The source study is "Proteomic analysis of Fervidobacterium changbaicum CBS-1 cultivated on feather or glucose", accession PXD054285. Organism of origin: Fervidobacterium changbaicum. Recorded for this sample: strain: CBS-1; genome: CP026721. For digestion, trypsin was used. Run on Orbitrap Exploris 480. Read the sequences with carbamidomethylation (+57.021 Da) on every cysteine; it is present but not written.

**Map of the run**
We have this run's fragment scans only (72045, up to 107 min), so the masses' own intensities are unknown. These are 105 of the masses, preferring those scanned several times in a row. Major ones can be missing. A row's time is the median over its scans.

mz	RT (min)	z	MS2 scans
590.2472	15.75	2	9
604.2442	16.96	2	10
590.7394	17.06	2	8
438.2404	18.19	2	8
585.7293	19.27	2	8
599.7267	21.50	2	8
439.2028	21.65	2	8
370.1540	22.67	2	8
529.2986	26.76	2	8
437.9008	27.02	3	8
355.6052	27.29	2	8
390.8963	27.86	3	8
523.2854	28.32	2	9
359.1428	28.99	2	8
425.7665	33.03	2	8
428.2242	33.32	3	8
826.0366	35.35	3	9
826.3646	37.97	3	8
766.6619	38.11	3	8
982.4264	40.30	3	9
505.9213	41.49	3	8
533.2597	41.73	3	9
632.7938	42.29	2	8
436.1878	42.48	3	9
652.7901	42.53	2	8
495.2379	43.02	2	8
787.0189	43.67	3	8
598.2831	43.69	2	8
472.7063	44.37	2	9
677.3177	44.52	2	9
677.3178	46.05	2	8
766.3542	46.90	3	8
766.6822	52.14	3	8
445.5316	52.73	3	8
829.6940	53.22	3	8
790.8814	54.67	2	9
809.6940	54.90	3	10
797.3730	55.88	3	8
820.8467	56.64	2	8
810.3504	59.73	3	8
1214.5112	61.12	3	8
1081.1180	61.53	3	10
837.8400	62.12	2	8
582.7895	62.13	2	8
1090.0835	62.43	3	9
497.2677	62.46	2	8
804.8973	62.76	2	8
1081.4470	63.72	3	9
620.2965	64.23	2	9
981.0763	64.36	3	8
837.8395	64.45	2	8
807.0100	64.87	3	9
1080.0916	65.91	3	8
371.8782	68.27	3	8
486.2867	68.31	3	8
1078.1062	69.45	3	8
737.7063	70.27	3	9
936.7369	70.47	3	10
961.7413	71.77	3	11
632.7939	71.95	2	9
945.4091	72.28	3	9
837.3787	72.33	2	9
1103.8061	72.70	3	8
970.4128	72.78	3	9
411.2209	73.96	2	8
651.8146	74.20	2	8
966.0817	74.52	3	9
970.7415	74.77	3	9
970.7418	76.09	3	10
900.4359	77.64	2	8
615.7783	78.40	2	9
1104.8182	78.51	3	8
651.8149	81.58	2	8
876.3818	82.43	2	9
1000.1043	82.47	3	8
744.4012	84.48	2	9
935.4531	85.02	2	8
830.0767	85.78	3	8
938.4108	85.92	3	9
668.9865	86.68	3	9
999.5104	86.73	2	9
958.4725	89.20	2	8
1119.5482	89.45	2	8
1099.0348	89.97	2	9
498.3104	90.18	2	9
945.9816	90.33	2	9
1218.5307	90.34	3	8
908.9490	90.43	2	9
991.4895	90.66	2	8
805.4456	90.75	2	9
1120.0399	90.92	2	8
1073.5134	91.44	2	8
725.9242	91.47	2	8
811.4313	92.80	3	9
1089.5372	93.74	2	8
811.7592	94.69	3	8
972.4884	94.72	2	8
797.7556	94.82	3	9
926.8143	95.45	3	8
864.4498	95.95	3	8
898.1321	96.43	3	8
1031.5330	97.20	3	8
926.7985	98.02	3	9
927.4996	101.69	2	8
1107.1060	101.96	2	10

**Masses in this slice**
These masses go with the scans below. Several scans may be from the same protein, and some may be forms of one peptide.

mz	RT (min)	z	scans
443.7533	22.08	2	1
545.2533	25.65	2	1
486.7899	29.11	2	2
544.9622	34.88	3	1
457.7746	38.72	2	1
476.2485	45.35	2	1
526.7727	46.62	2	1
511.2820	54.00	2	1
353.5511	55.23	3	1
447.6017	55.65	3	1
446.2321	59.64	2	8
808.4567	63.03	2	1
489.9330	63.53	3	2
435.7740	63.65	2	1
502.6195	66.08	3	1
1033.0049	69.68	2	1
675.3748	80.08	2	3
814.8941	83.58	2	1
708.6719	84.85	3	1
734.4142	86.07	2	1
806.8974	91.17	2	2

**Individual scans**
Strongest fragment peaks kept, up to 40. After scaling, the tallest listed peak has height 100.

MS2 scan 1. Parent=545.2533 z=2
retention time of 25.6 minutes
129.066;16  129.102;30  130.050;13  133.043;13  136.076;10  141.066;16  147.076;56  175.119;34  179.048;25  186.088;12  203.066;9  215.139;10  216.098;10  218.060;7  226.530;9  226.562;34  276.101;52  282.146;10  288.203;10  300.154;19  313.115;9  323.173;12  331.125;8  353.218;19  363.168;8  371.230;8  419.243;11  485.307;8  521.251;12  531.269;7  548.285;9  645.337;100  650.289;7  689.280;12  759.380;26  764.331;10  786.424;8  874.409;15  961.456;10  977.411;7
Matched peaks:
- 645.34: y5
- 175.12: y1
- 759.38: y6
- 129.07: b2
- 874.41: y7
- 323.17: y5++
- 419.24: y3
- 288.20: y2
- 216.10: b3
- 313.12: b4-H2O
- 548.29: y4
- 331.13: b4
Possible sequences:
1. AGSDNPEMIR [almost certain]

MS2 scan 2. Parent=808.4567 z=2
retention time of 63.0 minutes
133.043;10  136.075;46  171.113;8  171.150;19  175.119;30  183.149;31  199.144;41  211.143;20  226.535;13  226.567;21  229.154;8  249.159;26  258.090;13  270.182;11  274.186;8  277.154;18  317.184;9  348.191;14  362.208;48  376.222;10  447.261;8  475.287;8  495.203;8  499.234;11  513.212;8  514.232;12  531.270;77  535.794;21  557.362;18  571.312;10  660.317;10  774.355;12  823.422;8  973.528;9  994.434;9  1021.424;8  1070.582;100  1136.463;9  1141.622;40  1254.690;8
Matched peaks:
- 1070.58: y10
- 362.21: b3
- 136.08: imm(Y)
- 199.14: b2
- 1141.62: y11
- 183.15: internal PL-CO
- 249.16: internal YI-CO
- 535.79: y10++
- 211.14: internal PL
- 171.15: a2
- 277.15: internal YI
- 557.36: y5
- 348.19: internal YIA
- 571.31: y11++
- 376.22: internal VYI
- 973.53: y9
- 475.29: b4
- 1254.69: y12
- 447.26: internal VYIA
Possible sequences:
1. VVYIAPSNTNPLVTK [highly likely]

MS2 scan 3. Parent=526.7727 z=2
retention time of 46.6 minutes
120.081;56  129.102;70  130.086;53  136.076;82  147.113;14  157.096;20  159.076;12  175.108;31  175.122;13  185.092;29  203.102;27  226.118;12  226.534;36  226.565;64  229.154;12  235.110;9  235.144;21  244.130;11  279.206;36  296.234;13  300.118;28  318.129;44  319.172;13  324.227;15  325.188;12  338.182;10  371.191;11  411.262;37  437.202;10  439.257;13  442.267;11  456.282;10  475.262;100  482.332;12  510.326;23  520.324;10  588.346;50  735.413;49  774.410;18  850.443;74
Matched peaks:
- 475.26: y5
- 850.44: y8
- 129.10: internal GV-CO
- 120.08: imm(F)
- 588.35: y6
- 735.41: y7
- 318.13: b3
- 175.11: a2
- 185.09: b2-H2O
- 300.12: b3-H2O
- 203.10: b2
- 157.10: internal GV
- 319.17: y3
- 226.12: internal GVS-H2O
- 244.13: internal GVS
Possible sequences:
1. TTDFIGVSGR [almost certain]

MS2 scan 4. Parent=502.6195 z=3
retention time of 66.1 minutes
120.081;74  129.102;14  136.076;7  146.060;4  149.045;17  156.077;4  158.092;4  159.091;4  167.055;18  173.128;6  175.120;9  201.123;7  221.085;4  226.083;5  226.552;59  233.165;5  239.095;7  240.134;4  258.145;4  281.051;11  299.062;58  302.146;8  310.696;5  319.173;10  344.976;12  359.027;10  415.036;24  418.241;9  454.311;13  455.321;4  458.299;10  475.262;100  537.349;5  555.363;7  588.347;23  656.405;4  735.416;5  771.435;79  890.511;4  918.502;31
Against scan 3, this peptide measures about 453.31 Da heavier. Recurring here: scan 3's y3, y5, y6 and y7. Shifted by that mass: that scan's b2 to 656.41 (b6 here), b3 to 771.44 (b7 here).
Matched peaks:
- 475.26: y5
- 771.44: b7
- 120.08: imm(F)
- 918.50: b8
- 588.35: y6
- 454.31: b4
- 319.17: y3
- 175.12: y1
- 418.24: y4
- 302.15: y3-NH3
- 555.36: b5
- 735.42: y7
- 537.35: b5-H2O
- 656.41: b6
- 158.09: y1-NH3
- 890.51: a8
Possible sequences:
1. RALLTTDFIGVSGR [almost certain]

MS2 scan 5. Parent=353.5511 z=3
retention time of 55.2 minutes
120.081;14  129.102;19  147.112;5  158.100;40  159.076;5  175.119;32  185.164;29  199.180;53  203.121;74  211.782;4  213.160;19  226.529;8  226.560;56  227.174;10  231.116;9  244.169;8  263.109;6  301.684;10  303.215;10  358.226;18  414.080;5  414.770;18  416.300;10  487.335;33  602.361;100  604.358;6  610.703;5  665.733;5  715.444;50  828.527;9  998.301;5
Matched peaks:
- 602.36: y5
- 203.12: a2
- 199.18: internal LI-CO
- 715.44: y6
- 487.34: y4
- 175.12: y1
- 185.16: internal VL-CO
- 213.16: internal VL
- 414.77: y7++
- 358.23: y6++
- 227.17: internal LI
- 301.68: y5++
- 303.22: y2
- 416.30: y3
- 828.53: y7
- 231.12: b2
- 244.17: y4++
Possible sequences:
1. MVLIDAIKR [almost certain]

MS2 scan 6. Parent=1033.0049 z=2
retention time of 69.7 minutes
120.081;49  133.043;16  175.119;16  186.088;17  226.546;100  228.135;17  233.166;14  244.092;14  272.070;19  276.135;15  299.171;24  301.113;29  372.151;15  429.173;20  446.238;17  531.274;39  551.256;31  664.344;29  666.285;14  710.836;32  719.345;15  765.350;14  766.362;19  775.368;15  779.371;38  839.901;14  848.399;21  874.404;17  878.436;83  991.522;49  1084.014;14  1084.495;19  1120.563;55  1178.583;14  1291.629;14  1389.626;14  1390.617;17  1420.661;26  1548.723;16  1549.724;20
Matched peaks: nothing assigned
Possible sequences: no peptide assigned

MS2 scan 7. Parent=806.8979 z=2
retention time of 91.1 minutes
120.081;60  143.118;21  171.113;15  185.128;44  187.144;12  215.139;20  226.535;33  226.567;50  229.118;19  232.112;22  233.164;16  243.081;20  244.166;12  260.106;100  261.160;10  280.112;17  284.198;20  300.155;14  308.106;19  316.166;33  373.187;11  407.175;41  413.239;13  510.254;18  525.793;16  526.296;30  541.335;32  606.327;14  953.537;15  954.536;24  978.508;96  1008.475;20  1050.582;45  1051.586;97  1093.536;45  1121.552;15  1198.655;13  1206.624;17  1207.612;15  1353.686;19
Matched peaks:
- 260.11: b2
- 978.51: y9
- 120.08: imm(F)
- 1093.54: y10
- 407.18: b3
- 232.11: a2
- 1353.69: y12
- 1206.62: y11
- 606.33: y6
- 373.19: internal PFQ
Possible sequences:
1. VCFIDPFQGTVMAK [highly likely]
Probably mixed in: IAVEFPPSIDPLSPK [z=2] - b2 185.13, y2 244.17, b3 284.20, b4 413.24, y5 541.34, b9 954.54, y10 1050.58

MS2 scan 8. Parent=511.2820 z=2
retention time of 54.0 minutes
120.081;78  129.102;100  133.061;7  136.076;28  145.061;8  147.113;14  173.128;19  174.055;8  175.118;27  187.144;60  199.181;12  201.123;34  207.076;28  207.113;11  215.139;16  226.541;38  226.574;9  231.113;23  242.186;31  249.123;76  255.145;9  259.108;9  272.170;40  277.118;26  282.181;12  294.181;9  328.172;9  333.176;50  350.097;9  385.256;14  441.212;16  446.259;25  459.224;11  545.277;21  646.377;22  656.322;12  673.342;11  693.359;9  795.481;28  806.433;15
Matched peaks:
- 120.08: imm(F)
- 249.12: a2
- 333.18: y3
- 277.12: b2
- 446.26: y4
- 646.38: y6
- 459.22: b4-H2O
- 259.11: b2-H2O
Possible sequences:
1. EFVTVIKGE [almost certain]

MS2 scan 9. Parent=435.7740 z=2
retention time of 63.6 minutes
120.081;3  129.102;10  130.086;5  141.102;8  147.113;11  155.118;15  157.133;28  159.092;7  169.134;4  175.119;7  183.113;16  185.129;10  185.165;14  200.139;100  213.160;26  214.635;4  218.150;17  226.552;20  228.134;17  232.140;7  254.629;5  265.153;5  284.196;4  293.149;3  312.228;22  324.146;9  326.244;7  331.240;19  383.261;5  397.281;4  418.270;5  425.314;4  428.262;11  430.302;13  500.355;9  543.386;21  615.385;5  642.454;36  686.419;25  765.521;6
Matched peaks:
- 157.13: a2
- 686.42: y6
- 185.13: b2
- 500.36: y4
- 175.12: y1
- 615.39: y5
Possible sequences:
1. AIADILVR [highly likely]

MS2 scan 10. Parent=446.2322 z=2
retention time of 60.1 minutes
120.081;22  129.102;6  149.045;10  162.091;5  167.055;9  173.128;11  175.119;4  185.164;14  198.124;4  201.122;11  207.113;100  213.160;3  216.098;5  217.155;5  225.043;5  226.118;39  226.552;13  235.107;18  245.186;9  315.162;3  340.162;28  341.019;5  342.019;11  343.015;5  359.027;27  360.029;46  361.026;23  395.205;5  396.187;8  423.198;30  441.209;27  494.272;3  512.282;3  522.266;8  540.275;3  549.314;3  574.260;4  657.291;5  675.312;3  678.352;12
Matched peaks: nothing assigned
Possible sequences: unknown

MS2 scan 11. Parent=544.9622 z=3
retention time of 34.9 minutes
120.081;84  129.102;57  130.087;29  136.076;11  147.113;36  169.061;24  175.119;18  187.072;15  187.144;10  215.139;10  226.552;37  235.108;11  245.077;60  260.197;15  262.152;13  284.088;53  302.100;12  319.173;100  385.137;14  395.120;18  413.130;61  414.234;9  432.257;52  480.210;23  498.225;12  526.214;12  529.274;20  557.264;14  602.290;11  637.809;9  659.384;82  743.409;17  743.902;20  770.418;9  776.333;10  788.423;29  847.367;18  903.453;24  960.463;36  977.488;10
Matched peaks:
- 120.08: imm(F)
- 129.10: y1-H2O
- 147.11: y1
- 130.09: y1-NH3
- 847.37: b7
- 743.41: y13++
- 260.20: y2
- 602.29: b10++
- 235.11: a2
- 776.33: b6
- 414.23: internal KDAV
- 637.81: b11++
Possible sequences:
1. FDQNRDAIKDAVIK [almost certain]
Probably mixed in: EGDEINLGSR [z=2] - y1 175.12, b2 187.07, y2 262.15, b3 302.10, y3 319.17, y4 432.26, y6 659.38, y7 788.42, y8 903.45

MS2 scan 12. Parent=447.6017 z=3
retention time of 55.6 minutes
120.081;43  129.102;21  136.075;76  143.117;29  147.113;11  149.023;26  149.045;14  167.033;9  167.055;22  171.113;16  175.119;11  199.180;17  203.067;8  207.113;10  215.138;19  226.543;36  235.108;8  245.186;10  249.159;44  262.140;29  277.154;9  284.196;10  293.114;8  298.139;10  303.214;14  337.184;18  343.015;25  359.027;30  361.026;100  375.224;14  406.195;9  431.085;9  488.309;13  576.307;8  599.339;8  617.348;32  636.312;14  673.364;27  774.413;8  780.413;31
Matched peaks:
- 143.12: a2
- 673.36: y6
- 337.18: y6++
- 171.11: b2
- 303.21: y2
- 175.12: y1
- 284.20: b3
- 576.31: y5
- 774.41: y7
Possible sequences:
1. GLIIGLTPGTDKR [almost certain]

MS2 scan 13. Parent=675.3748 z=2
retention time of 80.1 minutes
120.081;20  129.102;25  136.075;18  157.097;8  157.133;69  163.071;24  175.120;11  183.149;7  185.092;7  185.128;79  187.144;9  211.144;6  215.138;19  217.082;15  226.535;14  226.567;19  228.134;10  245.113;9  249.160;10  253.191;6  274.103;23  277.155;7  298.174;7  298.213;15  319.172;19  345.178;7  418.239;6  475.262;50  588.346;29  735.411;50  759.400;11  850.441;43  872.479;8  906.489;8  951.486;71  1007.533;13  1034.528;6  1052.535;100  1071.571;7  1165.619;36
Against scan 4, this peptide measures about 156.10 Da lighter. Recurring here: that scan's y1, y3, y4, y5, y6 and y7. Shifted by that mass: scan 4's b4 to 298.21 (b3 here).
Matched peaks:
- 1052.54: y10
- 185.13: b2
- 951.49: y9
- 157.13: a2
- 475.26: y5
- 735.41: y7
- 850.44: y8
- 1165.62: y11
- 588.35: y6
- 129.10: internal GV-CO
- 120.08: imm(F)
- 215.14: internal LT
- 319.17: y3
- 298.21: b3
- 217.08: internal TD
- 175.12: y1
- 187.14: internal LT-CO
- 157.10: internal GV
- 418.24: y4
- 1034.53: y10-H2O
Possible sequences:
1. ALLTTDFIGVSGR [almost certain]

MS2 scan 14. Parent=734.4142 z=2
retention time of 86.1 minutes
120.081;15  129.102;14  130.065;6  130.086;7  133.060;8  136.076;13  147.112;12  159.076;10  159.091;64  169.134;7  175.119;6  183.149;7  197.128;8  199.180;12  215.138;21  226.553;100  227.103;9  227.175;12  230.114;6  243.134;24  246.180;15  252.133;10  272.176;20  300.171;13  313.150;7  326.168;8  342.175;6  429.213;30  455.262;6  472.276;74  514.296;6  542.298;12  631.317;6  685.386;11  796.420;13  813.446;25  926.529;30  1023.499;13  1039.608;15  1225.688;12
Matched peaks:
- 472.28: y4
- 159.09: imm(W)
- 429.21: b3
- 926.53: y8
- 813.45: y7
- 243.13: b2
- 215.14: a2
- 272.18: internal WL-CO
- 1039.61: y9
- 246.18: y2
- 129.10: y1-H2O
- 300.17: internal WL
- 796.42: y7-NH3
- 147.11: y1
- 199.18: internal LI-CO
- 1225.69: y10
- 227.18: internal LI
- 542.30: b4
- 685.39: y6
- 227.10: internal PE
- 197.13: internal VP
- 326.17: internal VPE
- 169.13: internal VP-CO
- 130.09: y1-NH3
- 455.26: y8-NH3++
- 342.18: internal QNV
Possible sequences:
1. IEWLIQNVPEVK [almost certain]

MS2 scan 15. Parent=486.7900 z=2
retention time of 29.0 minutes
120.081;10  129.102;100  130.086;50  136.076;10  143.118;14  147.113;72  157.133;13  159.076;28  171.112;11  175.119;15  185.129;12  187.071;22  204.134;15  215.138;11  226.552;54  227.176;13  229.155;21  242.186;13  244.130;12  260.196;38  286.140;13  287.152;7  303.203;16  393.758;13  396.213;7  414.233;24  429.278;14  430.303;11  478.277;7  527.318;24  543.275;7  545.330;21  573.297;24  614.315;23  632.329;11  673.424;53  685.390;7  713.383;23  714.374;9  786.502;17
Relative to scan 11, this peptide measures about 660.30 Da lighter. The peaks in common include that scan's y1 and y2. Moved by the same mass: that scan's b7 to 187.07 (b2 here).
Matched peaks:
- 129.10: y1-H2O
- 147.11: y1
- 673.42: y6
- 130.09: y1-NH3
- 260.20: y2
- 159.08: a2
- 527.32: y5-H2O
- 414.23: internal KDAV
- 713.38: b7
- 614.32: b6
- 187.07: b2
- 545.33: y5
- 786.50: y7
- 429.28: y8++
- 143.12: internal AV-CO
- 157.13: internal AI-CO
- 393.76: y7++
- 286.14: internal DAV
- 242.19: y2-H2O
- 185.13: internal AI
- 244.13: internal KD
- 430.30: y4
- 171.11: internal AV
- 478.28: precursor-NH3++
- 543.28: b5
- 685.39: a7
Possible sequences:
1. DAIKDAVIK [almost certain]

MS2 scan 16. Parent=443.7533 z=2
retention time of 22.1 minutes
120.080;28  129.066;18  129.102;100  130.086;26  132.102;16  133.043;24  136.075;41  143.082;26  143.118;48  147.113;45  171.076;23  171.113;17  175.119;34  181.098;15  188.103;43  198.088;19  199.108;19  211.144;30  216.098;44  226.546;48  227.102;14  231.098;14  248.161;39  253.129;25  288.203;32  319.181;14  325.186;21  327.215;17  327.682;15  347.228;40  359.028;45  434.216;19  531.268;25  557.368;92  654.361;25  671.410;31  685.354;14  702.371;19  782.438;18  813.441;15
Matched peaks:
- 129.10: y1-H2O
- 557.37: y5
- 147.11: y1
- 216.10: b2
- 188.10: a2
- 347.23: y3
- 248.16: y2
- 671.41: y6
- 130.09: y1-NH3
- 325.19: internal NPL
- 198.09: b2-H2O
Possible sequences:
1. NTNPLVTK [almost certain]

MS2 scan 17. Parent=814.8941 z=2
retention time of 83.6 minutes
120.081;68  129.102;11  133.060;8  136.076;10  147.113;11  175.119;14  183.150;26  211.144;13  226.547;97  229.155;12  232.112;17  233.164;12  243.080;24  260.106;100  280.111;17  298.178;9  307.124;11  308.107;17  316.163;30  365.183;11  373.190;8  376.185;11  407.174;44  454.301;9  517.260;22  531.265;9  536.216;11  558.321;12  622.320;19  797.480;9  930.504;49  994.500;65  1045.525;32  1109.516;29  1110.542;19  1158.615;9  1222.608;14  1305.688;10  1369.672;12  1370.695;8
Compared with scan 7, the neutral mass is about 15.99 Da heavier. Recurring here: that scan's b2 and b3. Shifted by that mass: that scan's y6 to 622.32, y9 to 994.50, y10 to 1109.52, y11 to 1222.61, y12 to 1369.67.
Matched peaks:
- 260.11: b2
- 120.08: imm(F)
- 994.50: y9
- 930.50: y9-CH4SO
- 407.17: b3
- 1045.53: y10-CH4SO
- 1109.52: y10
- 622.32: y6
- 308.11: internal CF
- 232.11: a2
- 280.11: internal CF-CO
- 1222.61: y11
- 1369.67: y12
- 558.32: y6-CH4SO
- 376.19: internal FID
- 129.10: y1-H2O
- 147.11: y1
- 365.18: y3
- 536.22: internal CFID
- 1158.62: y11-CH4SO
Possible sequences:
1. VCFIDPFQGTVM(ox)AK [almost certain]

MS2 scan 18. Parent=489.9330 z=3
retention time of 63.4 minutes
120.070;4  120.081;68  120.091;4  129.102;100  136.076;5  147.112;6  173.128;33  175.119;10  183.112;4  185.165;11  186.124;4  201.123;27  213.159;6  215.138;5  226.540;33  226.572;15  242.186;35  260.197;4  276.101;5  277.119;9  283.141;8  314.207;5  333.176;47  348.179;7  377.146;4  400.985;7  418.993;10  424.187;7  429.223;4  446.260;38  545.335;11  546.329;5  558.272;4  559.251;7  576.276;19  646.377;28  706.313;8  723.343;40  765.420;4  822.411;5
Compared with scan 8, the neutral mass is about 446.23 Da heavier. The peaks in common include that scan's y3, y4 and y6. Shifted by that mass: scan 8's b2 to 723.34 (b6 here).
Matched peaks:
- 120.08: imm(F)
- 333.18: y3
- 723.34: b6
- 446.26: y4
- 242.19: internal IK
- 173.13: internal VT-CO
- 646.38: y6
- 201.12: internal VT
- 576.28: b5
- 545.34: y5
- 185.17: internal VI-CO
- 277.12: internal FE
- 706.31: b6-NH3
- 283.14: b3-NH3
- 424.19: internal FEF
- 559.25: b5-NH3
- 213.16: internal VI
- 822.41: b7
- 314.21: internal TVI
- 186.12: internal GK
- 429.22: b4-H2O
- 183.11: internal VT-H2O
- 558.27: b5-H2O
Possible sequences:
1. NGKFEFVTVIKGE [almost certain]

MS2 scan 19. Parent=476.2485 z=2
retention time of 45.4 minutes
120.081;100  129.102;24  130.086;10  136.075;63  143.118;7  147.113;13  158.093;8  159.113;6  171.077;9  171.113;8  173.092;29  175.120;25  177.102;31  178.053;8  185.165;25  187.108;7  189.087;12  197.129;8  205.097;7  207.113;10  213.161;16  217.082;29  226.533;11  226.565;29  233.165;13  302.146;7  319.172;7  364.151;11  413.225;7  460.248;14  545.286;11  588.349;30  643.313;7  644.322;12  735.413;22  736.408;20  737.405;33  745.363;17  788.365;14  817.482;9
Against scan 3, the neutral mass is about 101.05 Da lighter. The peaks in common include scan 3's y3, y6 and y7. Moved by the same mass: that scan's b3 to 217.08 (b2 here).
Matched peaks:
- 120.08: imm(F)
- 588.35: y6
- 217.08: b2
- 175.12: y1
- 735.41: y7
- 189.09: a2
- 364.15: b3
- 158.09: y1-NH3
- 302.15: y3-NH3
- 319.17: y3
Possible sequences:
1. TDFIGVSGR [highly likely]

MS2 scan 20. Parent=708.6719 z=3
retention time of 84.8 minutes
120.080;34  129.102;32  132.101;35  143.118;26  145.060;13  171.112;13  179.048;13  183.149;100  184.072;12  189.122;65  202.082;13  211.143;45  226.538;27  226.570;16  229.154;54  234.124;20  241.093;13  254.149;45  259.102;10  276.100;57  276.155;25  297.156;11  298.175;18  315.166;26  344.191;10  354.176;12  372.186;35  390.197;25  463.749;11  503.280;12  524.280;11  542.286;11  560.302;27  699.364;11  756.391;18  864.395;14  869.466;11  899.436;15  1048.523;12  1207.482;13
Matched peaks: nothing assigned
Possible sequences: no reliable match

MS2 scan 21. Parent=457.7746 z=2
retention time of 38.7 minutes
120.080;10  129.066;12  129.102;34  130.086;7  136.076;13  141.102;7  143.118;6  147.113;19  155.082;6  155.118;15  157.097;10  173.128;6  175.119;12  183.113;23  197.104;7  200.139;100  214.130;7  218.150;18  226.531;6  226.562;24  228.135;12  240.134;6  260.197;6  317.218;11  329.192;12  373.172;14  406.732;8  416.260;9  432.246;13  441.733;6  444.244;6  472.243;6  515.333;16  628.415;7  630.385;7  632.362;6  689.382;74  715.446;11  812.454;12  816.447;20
Matched peaks:
- 129.10: y1-H2O
- 147.11: y1
- 317.22: y3
- 715.45: y6
- 130.09: y1-NH3
- 260.20: y2
Possible sequences:
1. QARELGLK [highly likely]

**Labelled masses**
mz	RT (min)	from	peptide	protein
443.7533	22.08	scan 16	NTNPLVTK	Branched-chain amino acid ABC transporter substrate-binding protein (A0ABX5QSW6)
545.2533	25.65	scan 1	AGSDNPEMIR	Branched-chain amino acid ABC transporter substrate-binding protein (A0ABX5QSW6)
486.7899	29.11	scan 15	DAIKDAVIK	Branched-chain amino acid ABC transporter substrate-binding protein (A0ABX5QSW6)
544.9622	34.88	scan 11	FDQNRDAIKDAVIK	Branched-chain amino acid ABC transporter substrate-binding protein (A0ABX5QSW6)
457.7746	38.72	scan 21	QARELGLK	Branched-chain amino acid ABC transporter substrate-binding protein (A0ABX5QSW6)
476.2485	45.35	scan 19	TDFIGVSGR	Branched-chain amino acid ABC transporter substrate-binding protein (A0ABX5QSW6)
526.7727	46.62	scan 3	TTDFIGVSGR	Branched-chain amino acid ABC transporter substrate-binding protein (A0ABX5QSW6)
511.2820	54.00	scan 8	EFVTVIKGE	Branched-chain amino acid ABC transporter substrate-binding protein (A0ABX5QSW6)
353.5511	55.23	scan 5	MVLIDAIKR	Branched-chain amino acid ABC transporter substrate-binding protein (A0ABX5QSW6)
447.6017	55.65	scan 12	GLIIGLTPGTDKR	glpK
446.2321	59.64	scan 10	unknown	-
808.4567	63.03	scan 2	VVYIAPSNTNPLVTK	Branched-chain amino acid ABC transporter substrate-binding protein (A0ABX5QSW6)
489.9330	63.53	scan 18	NGKFEFVTVIKGE	Branched-chain amino acid ABC transporter substrate-binding protein (A0ABX5QSW6)
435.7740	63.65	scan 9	AIADILVR	-
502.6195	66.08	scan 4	RALLTTDFIGVSGR	Branched-chain amino acid ABC transporter substrate-binding protein (A0ABX5QSW6)
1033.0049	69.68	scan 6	unknown	-
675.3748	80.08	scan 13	ALLTTDFIGVSGR	Branched-chain amino acid ABC transporter substrate-binding protein (A0ABX5QSW6)
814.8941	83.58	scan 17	VCFIDPFQGTVM(ox)AK	Branched-chain amino acid ABC transporter substrate-binding protein (A0ABX5QSW6)
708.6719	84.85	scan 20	unknown	-
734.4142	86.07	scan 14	IEWLIQNVPEVK	glpK
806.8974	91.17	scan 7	VCFIDPFQGTVMAK	Branched-chain amino acid ABC transporter substrate-binding protein (A0ABX5QSW6)

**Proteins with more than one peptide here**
- Scans 1, 2, 3, 4, 5, 7, 8, 11, 13, 15, 16, 17, 18, 19 and 21: 14 peptides of Branched-chain amino acid ABC transporter substrate-binding protein (CBS1_07660, A0ABX5QSW6). These scans cover residues 112-126, 134-147, 234-241, 309-341, 344-357 and 361-373 of its 373 residues.
- Scans 12 and 14: 2 peptides of ATP:glycerol 3-phosphotransferase (glpK, A0ABX5QUC3). These scans cover residues 136-147 and 349-361 of its 481 residues.